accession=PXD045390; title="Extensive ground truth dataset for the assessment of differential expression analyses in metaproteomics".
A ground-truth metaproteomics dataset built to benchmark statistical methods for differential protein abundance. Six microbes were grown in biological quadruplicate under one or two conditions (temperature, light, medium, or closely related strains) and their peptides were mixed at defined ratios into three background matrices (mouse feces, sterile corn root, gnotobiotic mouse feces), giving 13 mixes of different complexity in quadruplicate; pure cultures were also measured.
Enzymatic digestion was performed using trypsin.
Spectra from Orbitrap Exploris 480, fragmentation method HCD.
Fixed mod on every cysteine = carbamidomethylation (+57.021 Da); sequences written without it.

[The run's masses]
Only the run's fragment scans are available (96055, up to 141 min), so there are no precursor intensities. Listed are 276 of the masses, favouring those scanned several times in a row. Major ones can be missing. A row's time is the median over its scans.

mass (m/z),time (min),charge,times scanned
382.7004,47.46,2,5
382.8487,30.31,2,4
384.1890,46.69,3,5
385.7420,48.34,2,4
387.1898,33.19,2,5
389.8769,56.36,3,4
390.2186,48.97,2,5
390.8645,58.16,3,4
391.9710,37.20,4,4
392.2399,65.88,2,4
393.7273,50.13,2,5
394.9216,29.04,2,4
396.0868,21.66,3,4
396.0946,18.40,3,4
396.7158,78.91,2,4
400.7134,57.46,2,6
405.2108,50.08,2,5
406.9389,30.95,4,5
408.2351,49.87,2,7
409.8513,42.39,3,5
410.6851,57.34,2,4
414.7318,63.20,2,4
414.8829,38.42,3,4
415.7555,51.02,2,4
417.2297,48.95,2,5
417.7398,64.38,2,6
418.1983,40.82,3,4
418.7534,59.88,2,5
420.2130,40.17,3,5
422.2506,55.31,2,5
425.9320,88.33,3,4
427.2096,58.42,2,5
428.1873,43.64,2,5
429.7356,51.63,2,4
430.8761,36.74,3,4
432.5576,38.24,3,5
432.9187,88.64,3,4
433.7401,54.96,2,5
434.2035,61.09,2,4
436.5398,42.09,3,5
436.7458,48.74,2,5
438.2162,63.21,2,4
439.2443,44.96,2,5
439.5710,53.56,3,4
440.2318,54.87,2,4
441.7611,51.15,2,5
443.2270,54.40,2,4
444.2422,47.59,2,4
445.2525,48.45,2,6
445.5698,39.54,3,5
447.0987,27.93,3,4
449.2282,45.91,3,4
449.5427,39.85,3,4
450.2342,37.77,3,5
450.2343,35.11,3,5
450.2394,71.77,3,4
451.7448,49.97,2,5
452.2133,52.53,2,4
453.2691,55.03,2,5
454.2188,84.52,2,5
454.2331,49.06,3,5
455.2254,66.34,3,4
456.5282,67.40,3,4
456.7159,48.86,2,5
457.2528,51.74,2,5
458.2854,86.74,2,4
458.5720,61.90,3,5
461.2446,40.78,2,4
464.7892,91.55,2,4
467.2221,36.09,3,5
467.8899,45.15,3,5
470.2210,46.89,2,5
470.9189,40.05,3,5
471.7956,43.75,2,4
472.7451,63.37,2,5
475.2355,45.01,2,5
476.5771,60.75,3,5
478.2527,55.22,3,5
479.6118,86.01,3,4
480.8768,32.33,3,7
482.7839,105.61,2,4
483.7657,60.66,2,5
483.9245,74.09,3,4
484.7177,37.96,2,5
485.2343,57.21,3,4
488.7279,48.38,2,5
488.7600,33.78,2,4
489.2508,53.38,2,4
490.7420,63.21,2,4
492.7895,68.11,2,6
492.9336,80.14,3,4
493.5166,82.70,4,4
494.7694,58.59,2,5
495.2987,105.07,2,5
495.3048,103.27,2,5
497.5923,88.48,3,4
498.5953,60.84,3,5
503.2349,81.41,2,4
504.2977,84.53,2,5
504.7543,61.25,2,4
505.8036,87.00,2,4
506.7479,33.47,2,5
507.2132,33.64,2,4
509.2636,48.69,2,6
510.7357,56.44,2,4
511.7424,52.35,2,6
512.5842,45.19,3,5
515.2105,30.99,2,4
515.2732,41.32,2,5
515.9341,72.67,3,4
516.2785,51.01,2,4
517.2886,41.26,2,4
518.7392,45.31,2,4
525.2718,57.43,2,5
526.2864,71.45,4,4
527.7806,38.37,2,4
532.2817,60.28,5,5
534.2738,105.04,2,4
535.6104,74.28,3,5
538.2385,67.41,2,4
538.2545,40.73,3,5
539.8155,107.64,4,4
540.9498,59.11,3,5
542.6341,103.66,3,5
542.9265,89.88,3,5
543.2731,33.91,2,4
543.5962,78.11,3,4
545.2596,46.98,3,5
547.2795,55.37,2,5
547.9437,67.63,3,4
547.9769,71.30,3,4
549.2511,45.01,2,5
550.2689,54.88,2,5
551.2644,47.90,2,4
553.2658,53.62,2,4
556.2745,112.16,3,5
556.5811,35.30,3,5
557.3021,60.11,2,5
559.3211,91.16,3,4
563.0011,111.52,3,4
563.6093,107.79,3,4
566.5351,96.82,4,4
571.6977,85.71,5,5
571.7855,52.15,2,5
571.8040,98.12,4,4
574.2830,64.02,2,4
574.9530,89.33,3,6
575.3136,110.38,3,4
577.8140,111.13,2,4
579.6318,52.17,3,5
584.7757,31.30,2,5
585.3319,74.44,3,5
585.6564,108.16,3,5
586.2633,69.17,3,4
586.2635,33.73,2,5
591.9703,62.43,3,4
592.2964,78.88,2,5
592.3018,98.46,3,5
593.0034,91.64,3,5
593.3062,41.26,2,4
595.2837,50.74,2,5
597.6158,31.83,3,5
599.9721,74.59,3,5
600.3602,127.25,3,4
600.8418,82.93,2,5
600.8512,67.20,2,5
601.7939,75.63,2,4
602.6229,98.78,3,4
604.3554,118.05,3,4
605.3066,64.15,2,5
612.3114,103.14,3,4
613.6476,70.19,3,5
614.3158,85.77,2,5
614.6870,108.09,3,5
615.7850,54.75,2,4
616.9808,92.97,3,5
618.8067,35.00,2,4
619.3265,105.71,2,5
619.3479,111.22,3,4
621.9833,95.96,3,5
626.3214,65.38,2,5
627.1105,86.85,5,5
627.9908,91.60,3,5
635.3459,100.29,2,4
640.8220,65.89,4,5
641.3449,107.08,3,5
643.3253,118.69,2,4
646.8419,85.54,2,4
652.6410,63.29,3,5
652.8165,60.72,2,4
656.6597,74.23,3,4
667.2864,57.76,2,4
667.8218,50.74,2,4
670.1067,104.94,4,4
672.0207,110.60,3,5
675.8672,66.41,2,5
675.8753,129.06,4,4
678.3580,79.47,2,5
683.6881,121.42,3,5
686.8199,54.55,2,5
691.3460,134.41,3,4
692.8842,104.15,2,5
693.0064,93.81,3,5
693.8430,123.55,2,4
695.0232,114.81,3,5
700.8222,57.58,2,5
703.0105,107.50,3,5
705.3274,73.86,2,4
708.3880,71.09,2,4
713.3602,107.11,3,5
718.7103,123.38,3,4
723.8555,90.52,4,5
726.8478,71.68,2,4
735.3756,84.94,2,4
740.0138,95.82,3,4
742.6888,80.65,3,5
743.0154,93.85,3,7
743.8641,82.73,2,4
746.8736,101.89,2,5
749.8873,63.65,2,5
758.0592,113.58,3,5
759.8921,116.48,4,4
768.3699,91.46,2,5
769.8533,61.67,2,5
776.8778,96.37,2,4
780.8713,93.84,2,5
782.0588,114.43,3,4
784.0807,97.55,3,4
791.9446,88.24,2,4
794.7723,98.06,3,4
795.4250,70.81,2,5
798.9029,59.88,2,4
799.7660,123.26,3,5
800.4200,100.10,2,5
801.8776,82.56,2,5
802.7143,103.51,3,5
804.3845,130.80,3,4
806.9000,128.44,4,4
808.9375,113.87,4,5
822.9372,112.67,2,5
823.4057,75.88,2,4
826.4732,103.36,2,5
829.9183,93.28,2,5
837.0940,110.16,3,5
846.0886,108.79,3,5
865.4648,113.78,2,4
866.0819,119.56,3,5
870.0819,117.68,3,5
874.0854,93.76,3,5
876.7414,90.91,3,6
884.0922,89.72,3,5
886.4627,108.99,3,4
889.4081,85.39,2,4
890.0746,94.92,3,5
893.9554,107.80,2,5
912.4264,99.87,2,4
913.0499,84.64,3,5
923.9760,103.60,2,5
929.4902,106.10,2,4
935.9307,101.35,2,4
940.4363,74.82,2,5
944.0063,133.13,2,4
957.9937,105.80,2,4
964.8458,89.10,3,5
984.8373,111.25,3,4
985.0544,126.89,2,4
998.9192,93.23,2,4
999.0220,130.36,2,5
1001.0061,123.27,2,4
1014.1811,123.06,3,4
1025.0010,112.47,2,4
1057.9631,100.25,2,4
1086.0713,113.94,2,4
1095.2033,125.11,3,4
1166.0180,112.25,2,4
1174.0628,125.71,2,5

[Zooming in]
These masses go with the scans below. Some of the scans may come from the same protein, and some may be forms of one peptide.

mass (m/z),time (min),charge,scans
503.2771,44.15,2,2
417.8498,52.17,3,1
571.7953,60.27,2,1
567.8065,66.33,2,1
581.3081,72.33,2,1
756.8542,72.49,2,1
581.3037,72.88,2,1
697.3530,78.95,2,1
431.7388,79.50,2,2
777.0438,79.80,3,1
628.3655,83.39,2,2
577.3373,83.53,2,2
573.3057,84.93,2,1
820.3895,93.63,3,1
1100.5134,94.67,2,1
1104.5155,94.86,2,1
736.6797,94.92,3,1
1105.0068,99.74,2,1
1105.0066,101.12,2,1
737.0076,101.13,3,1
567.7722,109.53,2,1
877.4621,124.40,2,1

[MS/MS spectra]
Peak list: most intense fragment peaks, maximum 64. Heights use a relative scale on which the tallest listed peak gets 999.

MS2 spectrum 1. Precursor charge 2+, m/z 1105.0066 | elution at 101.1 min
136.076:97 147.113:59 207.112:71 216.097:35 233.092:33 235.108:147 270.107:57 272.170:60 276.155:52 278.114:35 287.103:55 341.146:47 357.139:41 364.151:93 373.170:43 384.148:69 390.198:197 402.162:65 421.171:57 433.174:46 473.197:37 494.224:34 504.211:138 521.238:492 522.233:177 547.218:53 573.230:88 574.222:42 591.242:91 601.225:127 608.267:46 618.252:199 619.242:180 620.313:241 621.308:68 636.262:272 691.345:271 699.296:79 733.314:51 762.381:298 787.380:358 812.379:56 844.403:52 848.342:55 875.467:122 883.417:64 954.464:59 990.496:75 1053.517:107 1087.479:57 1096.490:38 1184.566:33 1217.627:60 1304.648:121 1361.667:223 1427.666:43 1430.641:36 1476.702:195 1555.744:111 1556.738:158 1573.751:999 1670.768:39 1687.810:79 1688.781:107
Assigned peaks: Imm-Y (136.076) | y1 (147.113) | a2 (207.112) | internal TN (216.097) | b2 (235.108) | internal PN(deam)G (270.107) | y2 (276.155) | internal PN(deam)GS (357.139) | b3 (364.151) | y3-NH3 (373.170) | internal NPN(deam)G (384.148) | y3 (390.198) | internal EGTN (402.162) | b4 (421.171) | b5-H2O (504.211) | y4 (521.238) | a6 (608.267) | b6-H2O (618.252) | b6-NH3 (619.242) | y5 (620.313) | b6 (636.262) | y6 (691.345) | b7 (733.314) | y7 (762.381) | y15++ (787.380) | y16++ (844.403) | b8 (848.342) | y8 (875.467) | y9 (990.496) | b11-H2O (1087.479) | precursor-NH3++ (1096.490) | y11 (1217.627) | y12 (1304.648) | y13 (1361.667) | y14 (1476.702) | y15-H2O (1555.744) | y15-NH3 (1556.738) | y15 (1573.751) | b17-H2O (1670.768) | y16 (1687.810) | b17 (1688.781)
Peptide candidates:
1. YAEGTNPN(deam)GSINDIAAVMNEK (high)

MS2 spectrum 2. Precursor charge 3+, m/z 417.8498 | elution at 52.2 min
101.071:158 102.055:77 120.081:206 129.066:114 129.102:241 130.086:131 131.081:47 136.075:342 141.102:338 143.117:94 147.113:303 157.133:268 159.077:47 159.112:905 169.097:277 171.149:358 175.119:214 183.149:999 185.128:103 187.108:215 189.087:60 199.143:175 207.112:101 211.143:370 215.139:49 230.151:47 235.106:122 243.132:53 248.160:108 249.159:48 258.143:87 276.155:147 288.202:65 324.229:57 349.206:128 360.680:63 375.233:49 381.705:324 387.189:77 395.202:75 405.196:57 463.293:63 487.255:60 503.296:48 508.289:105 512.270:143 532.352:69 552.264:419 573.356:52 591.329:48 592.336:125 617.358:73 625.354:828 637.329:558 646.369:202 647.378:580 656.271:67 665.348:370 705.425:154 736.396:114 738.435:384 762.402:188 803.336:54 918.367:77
Assigned peaks: Imm-F (120.081) | Imm-Y (136.075) | y1 (175.119) | a2 (207.112) | b2 (235.106) | y6 (656.271) | y7 (803.336) | y8 (918.367)
Peptide candidates:
1. YAVDFDGDGHR (fairly high)
Another precursor seems to contribute: PILYTTK, 2+, precursor 418.25. Ions: y1 (147.113) | b2 (211.143) | y2 (248.160) | b3 (324.229) | y3 (349.206) | y4 (512.270) | y5 (625.354) | y6 (738.435)

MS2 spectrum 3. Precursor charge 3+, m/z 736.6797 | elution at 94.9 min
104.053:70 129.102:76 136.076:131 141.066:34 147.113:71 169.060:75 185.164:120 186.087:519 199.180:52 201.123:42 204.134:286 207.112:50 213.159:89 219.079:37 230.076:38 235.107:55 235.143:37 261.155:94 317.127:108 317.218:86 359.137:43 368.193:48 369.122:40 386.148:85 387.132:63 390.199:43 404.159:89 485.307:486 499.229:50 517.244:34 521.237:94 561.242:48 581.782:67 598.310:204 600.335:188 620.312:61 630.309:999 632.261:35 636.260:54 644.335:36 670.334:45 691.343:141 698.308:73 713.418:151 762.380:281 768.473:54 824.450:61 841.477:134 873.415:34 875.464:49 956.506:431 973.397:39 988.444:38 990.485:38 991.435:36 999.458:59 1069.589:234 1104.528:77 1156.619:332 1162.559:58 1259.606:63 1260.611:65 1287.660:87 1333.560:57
Compared with scan 1, this peptide measures about 0.98 Da lighter. Recurring here: scan 1's y1, y3, y4, y5, y6, y7, y8 and y9.
Assigned peaks: Imm-M (104.053) | y1-H2O (129.102) | Imm-Y (136.076) | y1 (147.113) | a2 (207.112) | b2 (235.107) | y3 (390.199) | y4 (521.237) | y5 (620.312) | b6 (636.260) | y6 (691.343) | y7 (762.380) | y8 (875.464) | b10-H2O (973.397) | y9 (990.485) | y10 (1104.528) | b13 (1333.560)
Peptide candidates:
1. YAEGTNPNGSINDIAAVMNEK (high)
Another precursor seems to contribute: ANMSLDQLDPALGK, 2+, precursor 736.88. Ions: b2 (186.087) | y2 (204.134) | b3 (317.127) | y3 (317.218) | b4 (404.159) | y5 (485.307) | b5 (517.244) | y6 (600.335) | y7 (713.418) | y8 (841.477) | b8 (873.415) | y9 (956.506) | b9 (988.444) | y10 (1069.589) | y11 (1156.619) | y12 (1287.660)

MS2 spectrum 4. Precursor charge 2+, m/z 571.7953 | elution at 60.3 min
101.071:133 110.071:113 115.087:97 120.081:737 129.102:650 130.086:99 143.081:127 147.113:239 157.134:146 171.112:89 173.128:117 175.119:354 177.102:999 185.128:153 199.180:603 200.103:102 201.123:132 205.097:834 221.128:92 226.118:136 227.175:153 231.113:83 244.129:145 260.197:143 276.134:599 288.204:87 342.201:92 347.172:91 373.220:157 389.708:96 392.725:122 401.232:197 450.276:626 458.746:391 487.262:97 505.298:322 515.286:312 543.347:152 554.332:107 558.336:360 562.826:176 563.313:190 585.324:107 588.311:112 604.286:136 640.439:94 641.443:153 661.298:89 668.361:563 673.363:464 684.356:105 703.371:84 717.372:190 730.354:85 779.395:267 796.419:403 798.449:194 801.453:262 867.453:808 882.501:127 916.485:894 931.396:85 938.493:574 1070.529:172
Assigned peaks: Imm-Q (101.071) | internal AA-CO (115.087) | Imm-F (120.081) | y1-H2O (129.102) | y1-NH3 (130.086) | internal AA (143.081) | y1 (147.113) | a2 (177.102) | internal AQ (200.103) | b2 (205.097) | y2 (260.197) | b3 (276.134) | b4 (347.172) | y7-H2O++ (389.708) | y5 (505.298) | y6 (668.361) | y7-NH3 (779.395) | y7 (796.419) | y8 (867.453) | y9 (938.493)
Peptide candidates:
1. GFAAQYGSTLK (high)

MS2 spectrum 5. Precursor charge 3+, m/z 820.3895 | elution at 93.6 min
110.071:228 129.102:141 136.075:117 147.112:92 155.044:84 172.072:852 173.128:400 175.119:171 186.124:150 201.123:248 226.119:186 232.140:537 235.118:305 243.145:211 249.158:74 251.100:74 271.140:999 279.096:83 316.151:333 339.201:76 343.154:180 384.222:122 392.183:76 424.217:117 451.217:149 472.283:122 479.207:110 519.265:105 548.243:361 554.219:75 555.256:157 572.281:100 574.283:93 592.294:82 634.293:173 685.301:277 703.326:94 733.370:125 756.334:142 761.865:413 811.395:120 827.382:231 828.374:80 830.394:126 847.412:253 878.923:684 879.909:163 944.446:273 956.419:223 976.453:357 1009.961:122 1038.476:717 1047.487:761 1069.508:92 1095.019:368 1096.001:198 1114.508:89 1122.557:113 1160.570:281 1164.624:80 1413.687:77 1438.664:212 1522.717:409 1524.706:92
Assigned peaks: Imm-H (110.071) | b2-NH3 (155.044) | b2 (172.072) | y1 (175.119) | y2 (232.140) | internal PH (235.118) | a3 (243.145) | b3 (271.140) | y7++ (343.154) | b4 (384.222) | b5-NH3 (424.217) | y6 (548.243) | b6-NH3 (555.256) | b6 (572.281) | y7 (685.301) | b7 (703.326) | y8 (756.334) | y15++ (761.865) | y9 (827.382) | y16++ (830.394) | y17++ (878.923) | y18++ (944.446) | y10 (956.419) | b19-NH3++ (976.453) | y19++ (1009.961) | y20++ (1038.476) | y11 (1069.508) | y21++ (1095.019) | b22++ (1114.508) | y15 (1522.717)
Peptide candidates:
1. GNVLGMMPHPENLIEAAHGGSDGR (high)
Another precursor seems to contribute: TVDYLAENVDCALR, 2+, precursor 819.89. Ions: b2 (201.123) | b3 (316.151) | b5 (592.294) | y5 (634.293) | y6 (733.370) | y7 (847.412) | y9 (1047.487) | y10 (1160.570) | y12 (1438.664)

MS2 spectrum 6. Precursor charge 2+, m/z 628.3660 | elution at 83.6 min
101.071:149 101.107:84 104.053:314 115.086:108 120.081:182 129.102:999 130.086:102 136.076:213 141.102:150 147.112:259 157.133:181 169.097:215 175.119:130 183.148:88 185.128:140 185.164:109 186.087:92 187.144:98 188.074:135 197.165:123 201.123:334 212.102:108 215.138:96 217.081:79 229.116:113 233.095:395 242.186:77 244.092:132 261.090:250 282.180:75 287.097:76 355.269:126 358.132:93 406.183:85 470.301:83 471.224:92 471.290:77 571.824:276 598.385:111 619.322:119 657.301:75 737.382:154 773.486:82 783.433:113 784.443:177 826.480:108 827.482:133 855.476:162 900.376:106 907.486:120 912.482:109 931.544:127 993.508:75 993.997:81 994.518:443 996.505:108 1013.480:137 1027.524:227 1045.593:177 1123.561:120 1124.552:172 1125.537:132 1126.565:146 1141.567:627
Assigned peaks: Imm-K (101.107) | y1-H2O (129.102) | y1-NH3 (130.086) | y1 (147.112) | a2 (183.148) | y11++ (571.824) | y7 (773.486) | y8-NH3 (827.482) | y9 (931.544) | y10 (1045.593)
Peptide candidates:
1. IPNSAIEVLATK (fairly high)

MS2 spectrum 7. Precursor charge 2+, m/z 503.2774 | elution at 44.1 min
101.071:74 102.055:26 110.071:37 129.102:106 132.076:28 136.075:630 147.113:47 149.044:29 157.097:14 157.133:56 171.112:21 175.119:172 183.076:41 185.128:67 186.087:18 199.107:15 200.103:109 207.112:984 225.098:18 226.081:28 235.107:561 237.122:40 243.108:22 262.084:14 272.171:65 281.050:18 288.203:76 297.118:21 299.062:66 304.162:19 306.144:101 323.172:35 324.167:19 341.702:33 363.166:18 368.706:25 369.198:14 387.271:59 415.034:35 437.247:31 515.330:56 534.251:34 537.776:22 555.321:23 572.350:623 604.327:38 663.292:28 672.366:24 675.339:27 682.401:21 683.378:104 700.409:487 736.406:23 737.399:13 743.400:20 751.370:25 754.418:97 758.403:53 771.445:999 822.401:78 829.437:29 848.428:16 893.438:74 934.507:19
Assigned peaks: Imm-Q (101.071) | Imm-Y (136.075) | y1 (175.119) | internal QG (186.087) | internal AQ (200.103) | a2 (207.112) | b2 (235.107) | y2 (288.203) | b3 (306.144) | internal YAQ (363.166) | y3 (387.271) | y4 (515.330) | y5-NH3 (555.321) | y5 (572.350) | y6-NH3 (683.378) | y6 (700.409) | y7-NH3 (754.418) | y7 (771.445) | y8 (934.507)
Peptide candidates:
1. AYAQGQVIR (high)
Another precursor seems to contribute: HSVLYDQETEER, 3+, precursor 502.57. Ions: b2 (225.098) | y2 (304.162) | b3 (324.167) | b4 (437.247) | y4 (534.251) | y5 (663.292)

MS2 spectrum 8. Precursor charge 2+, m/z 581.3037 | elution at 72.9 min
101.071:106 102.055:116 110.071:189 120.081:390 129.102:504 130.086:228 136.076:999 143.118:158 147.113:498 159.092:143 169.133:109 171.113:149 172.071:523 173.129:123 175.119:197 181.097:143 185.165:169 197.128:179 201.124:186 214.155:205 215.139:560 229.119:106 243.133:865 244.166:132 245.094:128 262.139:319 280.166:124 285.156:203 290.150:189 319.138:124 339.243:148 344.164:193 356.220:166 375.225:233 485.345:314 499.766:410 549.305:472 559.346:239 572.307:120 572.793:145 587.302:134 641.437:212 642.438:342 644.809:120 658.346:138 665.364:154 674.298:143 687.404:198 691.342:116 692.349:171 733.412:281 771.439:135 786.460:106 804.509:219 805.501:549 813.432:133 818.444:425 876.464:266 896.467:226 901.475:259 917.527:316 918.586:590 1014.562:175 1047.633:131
Assigned peaks: Imm-Q (101.071) | y1-H2O (129.102) | y1-NH3 (130.086) | y1 (147.113) | b2-CH4SO (181.097) | b2 (245.094) | y2 (262.139) | b3-CH4SO (280.166) | b3 (344.164) | y3 (375.225) | precursor-CH4SO++ (549.305) | y5 (559.346) | precursor-NH3++ (572.793) | b6 (674.298) | y6 (687.404) | y7 (818.444) | y9 (1014.562)
Peptide candidates:
1. M(ox)PVMQAIIDK (high)

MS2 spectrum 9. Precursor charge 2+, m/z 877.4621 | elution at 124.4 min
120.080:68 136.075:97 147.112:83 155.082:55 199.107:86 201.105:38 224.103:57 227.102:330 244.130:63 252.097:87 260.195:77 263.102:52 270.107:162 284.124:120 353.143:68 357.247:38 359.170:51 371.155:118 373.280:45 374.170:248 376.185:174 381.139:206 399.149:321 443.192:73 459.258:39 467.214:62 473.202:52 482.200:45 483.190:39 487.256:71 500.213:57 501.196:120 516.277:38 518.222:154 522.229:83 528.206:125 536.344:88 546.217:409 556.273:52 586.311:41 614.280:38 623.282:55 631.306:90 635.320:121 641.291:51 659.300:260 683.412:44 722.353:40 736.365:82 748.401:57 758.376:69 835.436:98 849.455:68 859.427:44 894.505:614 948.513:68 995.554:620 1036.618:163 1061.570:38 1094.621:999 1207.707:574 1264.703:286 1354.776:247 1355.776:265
Assigned peaks: Imm-F (120.080) | Imm-Y (136.075) | y1 (147.112) | internal GP (155.082) | internal TP (199.107) | internal PE (227.102) | b3-H2O (252.097) | y2 (260.195) | b3 (270.107) | internal GPE (284.124) | internal PNF (359.170) | a4 (371.155) | y3 (373.280) | internal PEF (374.170) | b4-H2O (381.139) | b4 (399.149) | internal PEFI (487.256) | a5 (518.222) | b5-H2O (528.206) | y4 (536.344) | b5 (546.217) | a6 (631.306) | internal PNFYI (635.320) | b6-H2O (641.291) | b6 (659.300) | y5 (683.412) | internal PNFYII (748.401) | b7 (758.376) | y7 (894.505) | y8 (995.554) | y9 (1094.621) | y10 (1207.707) | y11 (1354.776) | y11 M+1 (1355.776)
Peptide candidates:
1. DGPEFIVTPNFYIIK at M+1 (high)

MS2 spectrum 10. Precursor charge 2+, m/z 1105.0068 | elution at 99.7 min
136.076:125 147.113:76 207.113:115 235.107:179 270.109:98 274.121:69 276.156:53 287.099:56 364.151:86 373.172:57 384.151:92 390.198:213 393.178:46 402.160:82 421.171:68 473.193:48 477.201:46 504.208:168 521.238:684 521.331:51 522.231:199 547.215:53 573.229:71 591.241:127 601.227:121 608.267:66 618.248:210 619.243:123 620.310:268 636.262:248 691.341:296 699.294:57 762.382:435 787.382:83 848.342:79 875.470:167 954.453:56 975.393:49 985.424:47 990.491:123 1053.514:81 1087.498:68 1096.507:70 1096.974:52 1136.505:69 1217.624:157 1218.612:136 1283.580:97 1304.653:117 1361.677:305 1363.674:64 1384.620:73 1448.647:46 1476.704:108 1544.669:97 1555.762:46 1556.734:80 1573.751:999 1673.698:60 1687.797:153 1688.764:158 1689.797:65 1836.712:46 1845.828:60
Same precursor as scan 1. Recurring here: scan 1's y9, y11, y12, y13, y14, y15, y15++ and y16.
Assigned peaks: Imm-Y (136.076) | y1 (147.113) | a2 (207.113) | b2 (235.107) | internal PN(deam)G (270.109) | y2 (276.156) | b3 (364.151) | y3-NH3 (373.172) | internal NPN(deam)G (384.151) | y3 (390.198) | a4 (393.178) | internal EGTN (402.160) | b4 (421.171) | b5-H2O (504.208) | y4 (521.238) | a6 (608.267) | b6-H2O (618.248) | b6-NH3 (619.243) | y5 (620.310) | b6 (636.262) | y6 (691.341) | y7 (762.382) | y15++ (787.382) | b8 (848.342) | y8 (875.470) | y9 (990.491) | y10-NH3 (1087.498) | precursor-NH3++ (1096.507) | y11 (1217.624) | y12 (1304.653) | y13 (1361.677) | y14 (1476.704) | y15-NH3 (1556.734) | y15 (1573.751) | y16 (1687.797) | b17 (1688.764)
Peptide candidates:
1. YAEGTNPN(deam)GSINDIAAVMNEK (high)

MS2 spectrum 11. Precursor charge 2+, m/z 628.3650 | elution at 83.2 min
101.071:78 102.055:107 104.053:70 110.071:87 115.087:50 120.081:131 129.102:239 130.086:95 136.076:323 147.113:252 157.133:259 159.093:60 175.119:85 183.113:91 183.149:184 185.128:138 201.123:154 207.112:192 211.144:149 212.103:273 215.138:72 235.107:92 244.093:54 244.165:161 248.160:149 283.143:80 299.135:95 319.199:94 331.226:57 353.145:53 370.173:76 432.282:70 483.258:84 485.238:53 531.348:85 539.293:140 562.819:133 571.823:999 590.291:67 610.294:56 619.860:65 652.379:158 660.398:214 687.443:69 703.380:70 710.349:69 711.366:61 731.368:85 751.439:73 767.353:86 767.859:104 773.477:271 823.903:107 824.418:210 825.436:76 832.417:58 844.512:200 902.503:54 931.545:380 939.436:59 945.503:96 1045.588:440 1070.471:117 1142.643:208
The same precursor as scan 6 and at about the same time. The peaks in common include that scan's y1, y7, y9, y10 and y11++.
Assigned peaks: Imm-E (102.055) | y1-H2O (129.102) | y1-NH3 (130.086) | y1 (147.113) | internal AI-CO (157.133) | a2 (183.149) | internal AI (185.128) | b2 (211.144) | internal PN (212.103) | y2 (248.160) | internal PNS (299.135) | y3 (319.199) | internal PNSA (370.173) | y4 (432.282) | b5 (483.258) | y5 (531.348) | y11-H2O++ (562.819) | y11++ (571.823) | y6 (660.398) | y7 (773.477) | y8 (844.512) | y9 (931.545) | y10 (1045.588) | y11 (1142.643)
Peptide candidates:
1. IPNSAIEVLATK (high)

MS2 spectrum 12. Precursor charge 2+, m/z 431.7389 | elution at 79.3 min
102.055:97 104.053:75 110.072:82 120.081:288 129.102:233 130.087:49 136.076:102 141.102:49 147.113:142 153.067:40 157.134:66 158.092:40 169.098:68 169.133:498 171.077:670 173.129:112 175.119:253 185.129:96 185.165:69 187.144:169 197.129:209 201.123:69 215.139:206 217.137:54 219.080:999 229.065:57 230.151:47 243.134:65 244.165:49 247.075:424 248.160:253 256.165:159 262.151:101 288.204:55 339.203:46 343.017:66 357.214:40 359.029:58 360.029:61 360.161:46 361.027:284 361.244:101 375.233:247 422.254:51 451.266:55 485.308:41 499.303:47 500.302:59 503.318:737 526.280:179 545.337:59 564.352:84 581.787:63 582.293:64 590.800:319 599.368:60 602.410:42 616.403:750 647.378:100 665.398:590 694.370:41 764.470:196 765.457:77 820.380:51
Assigned peaks: Imm-M (104.053) | y1-H2O (129.102) | y1-NH3 (130.087) | y1 (147.113) | a2 (219.080) | b2-H2O (229.065) | y2-H2O (230.151) | b2 (247.075) | y2 (248.160) | internal IAA (256.165) | internal AALT (357.214) | b3 (360.161) | y3 (361.244) | y5-H2O (485.308) | y5 (503.318) | y6 (616.403)
Peptide candidates:
1. DMIAALTK (fairly high)

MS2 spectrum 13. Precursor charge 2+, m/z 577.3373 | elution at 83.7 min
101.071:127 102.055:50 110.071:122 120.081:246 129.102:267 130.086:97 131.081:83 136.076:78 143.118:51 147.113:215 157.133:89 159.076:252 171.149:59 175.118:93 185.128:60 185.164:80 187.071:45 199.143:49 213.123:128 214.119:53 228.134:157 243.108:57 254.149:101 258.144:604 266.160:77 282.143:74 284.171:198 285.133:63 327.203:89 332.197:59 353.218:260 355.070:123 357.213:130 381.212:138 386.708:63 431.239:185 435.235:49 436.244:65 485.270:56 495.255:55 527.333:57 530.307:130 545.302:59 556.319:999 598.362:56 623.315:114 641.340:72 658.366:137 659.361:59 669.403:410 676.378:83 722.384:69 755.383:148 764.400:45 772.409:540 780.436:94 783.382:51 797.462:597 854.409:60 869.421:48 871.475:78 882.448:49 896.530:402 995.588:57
Assigned peaks: Imm-Q (101.071) | a2 (131.081) | b2 (159.076) | internal VV-CO (171.149) | y1 (175.118) | internal VV (199.143) | internal VQ (228.134) | b3 (258.144) | internal VVQ (327.203) | b4 (357.213) | b5 (485.270) | y5 (556.319) | y6 (669.403) | y7-NH3 (780.436) | y7 (797.462) | y8 (896.530)
Peptide candidates:
1. SAVVQLPGLNR (high)

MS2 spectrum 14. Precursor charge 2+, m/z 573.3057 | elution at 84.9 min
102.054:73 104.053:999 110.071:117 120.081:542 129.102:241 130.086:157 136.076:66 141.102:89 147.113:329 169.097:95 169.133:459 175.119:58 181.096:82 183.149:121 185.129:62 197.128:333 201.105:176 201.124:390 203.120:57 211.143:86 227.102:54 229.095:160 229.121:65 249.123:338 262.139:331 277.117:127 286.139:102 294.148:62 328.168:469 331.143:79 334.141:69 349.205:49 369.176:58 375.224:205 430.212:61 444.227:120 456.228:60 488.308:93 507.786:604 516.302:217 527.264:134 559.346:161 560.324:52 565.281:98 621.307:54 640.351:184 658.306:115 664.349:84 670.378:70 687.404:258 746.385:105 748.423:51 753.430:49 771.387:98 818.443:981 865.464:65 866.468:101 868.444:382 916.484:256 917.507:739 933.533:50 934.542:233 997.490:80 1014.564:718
Relative to scan 8, the neutral mass is about 16.00 Da lighter. Shared peaks include scan 8's y1, y2, y3, y5, y6, y7 and y9. Shifted by that mass: that scan's b3 to 328.168, b6 to 658.306.
Assigned peaks: Imm-M (104.053) | y1-H2O (129.102) | y1-NH3 (130.086) | y1 (147.113) | internal PV-CO (169.133) | internal AI (185.129) | internal PV (197.128) | a2 (201.105) | y2 (262.139) | b3 (328.168) | internal MQA (331.143) | y3 (375.224) | internal VMQA (430.212) | internal MQAI (444.227) | internal PVMQ (456.228) | y4 (488.308) | y9++ (507.786) | internal PVMQA (527.264) | y5 (559.346) | internal PVMQAI (640.351) | b6 (658.306) | y6-NH3 (670.378) | y6 (687.404) | b7 (771.387) | y7 (818.443) | b8-H2O (866.468) | y8 (917.507) | y9 (1014.564)
Peptide candidates:
1. MPVMQAIIDK (high)

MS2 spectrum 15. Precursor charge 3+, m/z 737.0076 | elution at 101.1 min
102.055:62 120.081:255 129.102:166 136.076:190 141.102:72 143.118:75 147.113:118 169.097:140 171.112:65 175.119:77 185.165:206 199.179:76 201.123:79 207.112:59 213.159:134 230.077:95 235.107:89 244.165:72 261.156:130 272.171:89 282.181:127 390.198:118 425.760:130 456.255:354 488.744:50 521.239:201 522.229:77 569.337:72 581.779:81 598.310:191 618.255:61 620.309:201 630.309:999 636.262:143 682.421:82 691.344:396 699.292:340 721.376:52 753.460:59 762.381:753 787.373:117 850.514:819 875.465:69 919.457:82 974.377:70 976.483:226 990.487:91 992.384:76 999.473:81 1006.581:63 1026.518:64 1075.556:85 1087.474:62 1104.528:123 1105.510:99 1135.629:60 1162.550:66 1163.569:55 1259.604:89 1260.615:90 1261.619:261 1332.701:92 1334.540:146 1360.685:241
The same neutral mass as scan 10, at another charge. Recurring here: that scan's y3, y4, y5, y6, y7, y8, y9 and y15++.
Assigned peaks: Imm-E (102.055) | y1-H2O (129.102) | Imm-Y (136.076) | y1 (147.113) | a2 (207.112) | b2 (235.107) | y3 (390.198) | y4 (521.239) | b6-H2O (618.255) | y5 (620.309) | b6 (636.262) | y6 (691.344) | y7 (762.381) | y15++ (787.373) | y8 (875.465) | b10-H2O (974.377) | y9 (990.487) | b11-H2O (1087.474) | y10 (1104.528) | b13 (1334.540)
Peptide candidates:
1. YAEGTNPN(deam)GSINDIAAVMNEK (fairly high)

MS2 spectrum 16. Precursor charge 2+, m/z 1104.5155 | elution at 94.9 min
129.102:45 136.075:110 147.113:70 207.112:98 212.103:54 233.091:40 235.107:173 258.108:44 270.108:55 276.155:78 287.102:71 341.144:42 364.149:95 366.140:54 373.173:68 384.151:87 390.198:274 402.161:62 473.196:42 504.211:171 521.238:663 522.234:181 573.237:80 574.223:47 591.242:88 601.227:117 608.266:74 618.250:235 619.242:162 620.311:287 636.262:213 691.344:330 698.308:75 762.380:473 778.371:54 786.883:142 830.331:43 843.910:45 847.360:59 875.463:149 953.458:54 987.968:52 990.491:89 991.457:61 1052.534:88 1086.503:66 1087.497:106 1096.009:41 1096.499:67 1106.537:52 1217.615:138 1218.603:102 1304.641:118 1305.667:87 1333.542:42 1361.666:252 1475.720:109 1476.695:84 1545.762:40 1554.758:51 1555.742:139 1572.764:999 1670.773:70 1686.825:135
Same neutral mass as scan 3, in a different charge state and at about the same time. The peaks in common include scan 3's y1, y3, y4, y5, y6, y7, y8 and y9.
Assigned peaks: y1-H2O (129.102) | Imm-Y (136.075) | y1 (147.113) | a2 (207.112) | internal NP (212.103) | b2 (235.107) | internal AEG (258.108) | y2 (276.155) | b3 (364.149) | y3-NH3 (373.173) | y3 (390.198) | internal EGTN (402.161) | b5-H2O (504.211) | y4 (521.238) | a6 (608.266) | b6-H2O (618.250) | y5 (620.311) | b6 (636.262) | y6 (691.344) | y7 (762.380) | y15-NH3++ (778.371) | y15++ (786.883) | b8-NH3 (830.331) | y16++ (843.910) | b8 (847.360) | y8 (875.463) | y9 (990.491) | y10-NH3 (1087.497) | precursor-NH3++ (1096.009) | y11 (1217.615) | y12 (1304.641) | y13 (1361.666) | y14 (1475.720) | y15-H2O (1554.758) | y15-NH3 (1555.742) | y15 (1572.764) | b17-NH3 (1670.773) | y16 (1686.825)
Peptide candidates:
1. YAEGTNPNGSINDIAAVMNEK (high)

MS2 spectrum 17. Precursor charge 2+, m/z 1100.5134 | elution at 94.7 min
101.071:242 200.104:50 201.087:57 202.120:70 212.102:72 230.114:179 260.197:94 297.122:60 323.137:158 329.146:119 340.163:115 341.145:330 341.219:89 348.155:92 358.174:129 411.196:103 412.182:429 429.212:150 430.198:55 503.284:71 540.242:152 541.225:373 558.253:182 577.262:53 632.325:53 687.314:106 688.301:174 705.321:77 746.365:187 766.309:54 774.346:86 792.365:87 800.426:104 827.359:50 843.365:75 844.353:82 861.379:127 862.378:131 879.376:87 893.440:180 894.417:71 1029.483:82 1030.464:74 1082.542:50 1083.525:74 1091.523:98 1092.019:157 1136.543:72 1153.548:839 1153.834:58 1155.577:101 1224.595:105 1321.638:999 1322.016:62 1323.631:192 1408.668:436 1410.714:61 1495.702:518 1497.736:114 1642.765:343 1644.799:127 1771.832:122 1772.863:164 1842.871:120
Assigned peaks: a1 (101.071) | internal QA (200.104) | internal AE (201.087) | a2 (202.120) | b2-H2O (212.102) | b2 (230.114) | y2 (260.197) | internal QAE (329.146) | b3-H2O (340.163) | b3-NH3 (341.145) | internal AEF (348.155) | b3 (358.174) | b4-H2O (411.196) | b4-NH3 (412.182) | b4 (429.212) | y4 (503.284) | b5-H2O (540.242) | b5-NH3 (541.225) | b5 (558.253) | y5 (632.325) | b6-H2O (687.314) | b6-NH3 (688.301) | b6 (705.321) | y6 (746.365) | internal PYFNED (766.309) | b7-H2O (774.346) | b7 (792.365) | b8-H2O (861.379) | b8-H2O M+1 (862.378) | b8 (879.376) | y7 (893.440) | b10-H2O (1029.483) | b10-NH3 (1030.464) | precursor-H2O++ (1091.523) | precursor-NH3++ (1092.019) | y9-NH3 (1136.543) | y9 (1153.548) | y10 (1224.595) | y11 (1321.638) | y12 (1408.668) | y13 (1495.702) | y14 (1642.765) | y15 (1771.832) | y16 (1842.871)
Peptide candidates:
1. QTQAEFSSPAPYFNEDQLK (high)

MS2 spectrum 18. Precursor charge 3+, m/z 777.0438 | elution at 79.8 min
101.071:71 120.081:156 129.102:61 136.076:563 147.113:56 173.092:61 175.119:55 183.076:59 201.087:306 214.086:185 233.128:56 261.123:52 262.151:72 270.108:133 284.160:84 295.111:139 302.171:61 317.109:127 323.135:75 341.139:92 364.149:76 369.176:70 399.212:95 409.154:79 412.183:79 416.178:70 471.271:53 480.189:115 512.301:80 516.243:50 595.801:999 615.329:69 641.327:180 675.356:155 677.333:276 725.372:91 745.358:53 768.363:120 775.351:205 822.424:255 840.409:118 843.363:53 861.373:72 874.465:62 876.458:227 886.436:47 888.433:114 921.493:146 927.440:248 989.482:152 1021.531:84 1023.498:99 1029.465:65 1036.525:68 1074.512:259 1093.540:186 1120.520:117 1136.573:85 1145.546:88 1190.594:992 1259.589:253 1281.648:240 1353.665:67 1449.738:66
Assigned peaks: a1 (101.071) | Imm-F (120.081) | y1-H2O (129.102) | Imm-Y (136.076) | y1 (147.113) | b4-NH3 (412.183) | y10++ (641.327) | y12++ (725.372) | b8-H2O (861.373) | y7 (874.465) | y8 (1021.531) | b10-H2O (1029.465) | y10 (1281.648) | y12 (1449.738)
Peptide candidates:
1. QTQAEFSSPAPYFNEDQLKK at M+1 (fairly high)

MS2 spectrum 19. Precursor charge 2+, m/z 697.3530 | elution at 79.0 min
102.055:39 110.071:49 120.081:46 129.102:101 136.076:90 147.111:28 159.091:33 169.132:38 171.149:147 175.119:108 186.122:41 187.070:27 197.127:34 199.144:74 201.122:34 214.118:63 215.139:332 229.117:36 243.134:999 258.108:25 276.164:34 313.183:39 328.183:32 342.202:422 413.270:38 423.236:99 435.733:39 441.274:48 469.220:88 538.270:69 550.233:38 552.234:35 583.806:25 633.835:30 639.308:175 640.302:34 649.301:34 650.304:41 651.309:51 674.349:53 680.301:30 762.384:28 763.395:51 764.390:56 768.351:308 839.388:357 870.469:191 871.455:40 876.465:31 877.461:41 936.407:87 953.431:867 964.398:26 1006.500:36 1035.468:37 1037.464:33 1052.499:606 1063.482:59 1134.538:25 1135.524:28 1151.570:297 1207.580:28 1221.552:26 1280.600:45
Assigned peaks: Imm-E (102.055) | Imm-F (120.081) | internal VV-CO (171.149) | y1 (175.119) | internal VN-CO (186.122) | internal VV (199.144) | internal EV-CO (201.122) | internal VN (214.118) | a2 (215.139) | internal EV (229.117) | b2 (243.134) | y2 (276.164) | b3 (342.202) | y3 (423.236) | b4 (441.274) | y5 (639.308) | y6 (768.351) | y7 (839.388) | y8-NH3 (936.407) | y8 (953.431) | y9-NH3 (1035.468) | y9 (1052.499) | y10-NH3 (1134.538) | y10 (1151.570) | y11 (1280.600)
Peptide candidates:
1. LEVVNAETDFTR (high)

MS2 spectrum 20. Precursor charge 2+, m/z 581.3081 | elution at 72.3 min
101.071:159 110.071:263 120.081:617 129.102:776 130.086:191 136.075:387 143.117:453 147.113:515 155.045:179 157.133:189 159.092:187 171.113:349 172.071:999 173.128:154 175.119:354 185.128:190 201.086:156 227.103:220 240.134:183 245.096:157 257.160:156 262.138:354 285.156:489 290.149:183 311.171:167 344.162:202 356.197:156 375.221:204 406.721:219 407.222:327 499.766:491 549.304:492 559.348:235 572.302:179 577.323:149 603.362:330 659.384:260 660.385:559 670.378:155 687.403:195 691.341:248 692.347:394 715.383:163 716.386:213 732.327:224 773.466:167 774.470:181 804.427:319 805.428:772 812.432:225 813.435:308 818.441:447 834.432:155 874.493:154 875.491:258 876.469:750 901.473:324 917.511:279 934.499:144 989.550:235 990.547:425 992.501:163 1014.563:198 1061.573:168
The same precursor as scan 8. Recurring here: that scan's b3, y1, y2, y3, y5, y6, y7 and y9.
Assigned peaks: Imm-Q (101.071) | y1-H2O (129.102) | y1-NH3 (130.086) | y1 (147.113) | b2 (245.096) | y2 (262.138) | b3 (344.162) | y3 (375.221) | precursor-CH4SO++ (549.304) | y5 (559.348) | precursor-H2O++ (572.302) | y6-NH3 (670.378) | y6 (687.403) | y7 (818.441) | y8 (917.511) | y9 (1014.563)
Peptide candidates:
1. M(ox)PVMQAIIDK (fairly high)

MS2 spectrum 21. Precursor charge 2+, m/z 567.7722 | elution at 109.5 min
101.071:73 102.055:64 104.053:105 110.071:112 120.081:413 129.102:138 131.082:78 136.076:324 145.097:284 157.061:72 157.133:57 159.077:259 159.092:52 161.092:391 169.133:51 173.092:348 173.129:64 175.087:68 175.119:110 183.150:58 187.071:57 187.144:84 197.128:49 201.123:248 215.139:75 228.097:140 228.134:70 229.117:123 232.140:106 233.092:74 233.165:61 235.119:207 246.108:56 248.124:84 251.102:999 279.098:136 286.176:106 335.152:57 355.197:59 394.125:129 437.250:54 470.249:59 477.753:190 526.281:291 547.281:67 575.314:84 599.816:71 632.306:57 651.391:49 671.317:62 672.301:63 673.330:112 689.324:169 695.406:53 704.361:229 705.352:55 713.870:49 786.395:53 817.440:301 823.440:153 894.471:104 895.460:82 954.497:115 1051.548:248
Assigned peaks: no assignments
Peptide candidates: unknown

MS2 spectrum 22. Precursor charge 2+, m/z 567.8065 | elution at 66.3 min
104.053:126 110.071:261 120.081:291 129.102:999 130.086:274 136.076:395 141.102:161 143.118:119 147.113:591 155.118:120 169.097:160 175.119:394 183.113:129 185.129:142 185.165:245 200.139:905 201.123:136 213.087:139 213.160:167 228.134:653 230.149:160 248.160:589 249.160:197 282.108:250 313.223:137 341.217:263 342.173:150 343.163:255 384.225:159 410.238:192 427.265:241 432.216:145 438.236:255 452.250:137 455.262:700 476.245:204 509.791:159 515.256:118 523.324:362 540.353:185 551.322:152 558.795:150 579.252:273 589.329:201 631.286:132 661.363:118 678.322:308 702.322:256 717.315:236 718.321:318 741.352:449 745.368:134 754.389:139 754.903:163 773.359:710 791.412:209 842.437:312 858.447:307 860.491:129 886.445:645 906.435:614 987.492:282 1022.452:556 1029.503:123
Assigned peaks: Imm-M (104.053) | y1-H2O (129.102) | y1-NH3 (130.086) | y1 (147.113) | y2-H2O (230.149) | y2 (248.160) | y9++ (509.791) | b5 (631.286) | b6 (702.322) | a7 (745.368) | b7 (773.359) | a8 (858.447) | b8 (886.445) | b9 (987.492)
Peptide candidates:
1. DRDMIAALTK at M+1 (high)

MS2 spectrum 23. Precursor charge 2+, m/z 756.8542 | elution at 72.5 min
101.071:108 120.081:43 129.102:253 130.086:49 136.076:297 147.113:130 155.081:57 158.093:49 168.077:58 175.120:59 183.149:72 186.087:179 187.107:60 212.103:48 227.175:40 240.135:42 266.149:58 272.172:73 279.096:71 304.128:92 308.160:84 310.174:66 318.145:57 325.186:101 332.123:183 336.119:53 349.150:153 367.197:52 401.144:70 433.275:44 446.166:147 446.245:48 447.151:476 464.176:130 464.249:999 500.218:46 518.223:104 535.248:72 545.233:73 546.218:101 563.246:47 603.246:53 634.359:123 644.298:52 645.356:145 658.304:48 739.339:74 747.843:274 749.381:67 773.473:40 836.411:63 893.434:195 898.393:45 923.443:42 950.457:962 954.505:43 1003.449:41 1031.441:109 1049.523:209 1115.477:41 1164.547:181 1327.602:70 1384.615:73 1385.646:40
Assigned peaks: a1 (101.071) | y1-H2O (129.102) | y1-NH3 (130.086) | Imm-Y (136.076) | y1 (147.113) | internal PG (155.081) | a2 (158.093) | b2-H2O (168.077) | b2 (186.087) | internal YD (279.096) | y2 (310.174) | internal PGY (318.145) | internal GLPG (325.186) | b3-NH3 (332.123) | internal GYD (336.119) | b3 (349.150) | y3 (367.197) | b4-H2O (446.166) | b4-NH3 (447.151) | b4 (464.176) | y4 (464.249) | a5 (535.248) | b5-H2O (545.233) | b5-NH3 (546.218) | b5 (563.246) | b6-NH3 (603.246) | y6 (634.359) | precursor-H2O++ (747.843) | y7 (749.381) | y8 (836.411) | y9 (893.434) | y10 (950.457) | b11-H2O (1031.441) | y11 (1049.523) | y12 (1164.547) | y13 (1327.602)
Peptide candidates:
1. QGYDVGGSDGLPGYK (high)

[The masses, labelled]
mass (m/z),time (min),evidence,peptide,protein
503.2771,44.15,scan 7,AYAQGQVIR,purQ
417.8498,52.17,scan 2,YAVDFDGDGHR,Conserved hypothetical exported protein (Q1MN33)
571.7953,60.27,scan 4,GFAAQYGSTLK,Conserved hypothetical exported protein (Q1MN33)
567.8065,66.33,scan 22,DRDMIAALTK at M+1,purQ
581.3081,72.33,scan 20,M(ox)PVMQAIIDK,purQ
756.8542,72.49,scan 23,QGYDVGGSDGLPGYK,Conserved hypothetical exported protein (Q1MN33)
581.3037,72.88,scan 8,M(ox)PVMQAIIDK,purQ
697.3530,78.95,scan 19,LEVVNAETDFTR,purQ
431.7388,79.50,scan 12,DMIAALTK,purQ
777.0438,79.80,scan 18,QTQAEFSSPAPYFNEDQLKK at M+1,Conserved hypothetical exported protein (Q1MN33)
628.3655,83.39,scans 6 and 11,IPNSAIEVLATK,Conserved hypothetical exported protein (Q1MN33)
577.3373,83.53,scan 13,SAVVQLPGLNR,purQ
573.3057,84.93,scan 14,MPVMQAIIDK,purQ
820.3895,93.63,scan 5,GNVLGMMPHPENLIEAAHGGSDGR,purQ
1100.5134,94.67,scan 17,QTQAEFSSPAPYFNEDQLK,Conserved hypothetical exported protein (Q1MN33)
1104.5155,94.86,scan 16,YAEGTNPNGSINDIAAVMNEK,purQ
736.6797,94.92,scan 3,YAEGTNPNGSINDIAAVMNEK,purQ
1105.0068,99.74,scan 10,YAEGTNPN(deam)GSINDIAAVMNEK,purQ
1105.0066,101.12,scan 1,YAEGTNPN(deam)GSINDIAAVMNEK,purQ
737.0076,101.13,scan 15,YAEGTNPN(deam)GSINDIAAVMNEK,purQ
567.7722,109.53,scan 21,unassigned,-
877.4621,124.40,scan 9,DGPEFIVTPNFYIIK at M+1,Conserved hypothetical exported protein (Q1MN33)

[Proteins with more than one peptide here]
- Scans 1, 3, 5, 7, 8, 10, 12, 13, 14, 15, 16, 19, 20 and 22: 8 peptides of Phosphoribosylformylglycinamidine synthase subunit PurQ (purQ, Q1MG27, Rhizobium johnstonii). These scans cover residues 3-23, 66-75, 117-137 and 167-211 of its 223 residues.
- Scans 2, 4, 6, 9, 11, 17, 18 and 23: 7 peptides of Conserved hypothetical exported protein (RL0131, Q1MN33, Rhizobium johnstonii). These scans cover residues 94-113, 120-130, 158-169, 221-231, 316-330 and 381-395 of its 424 residues.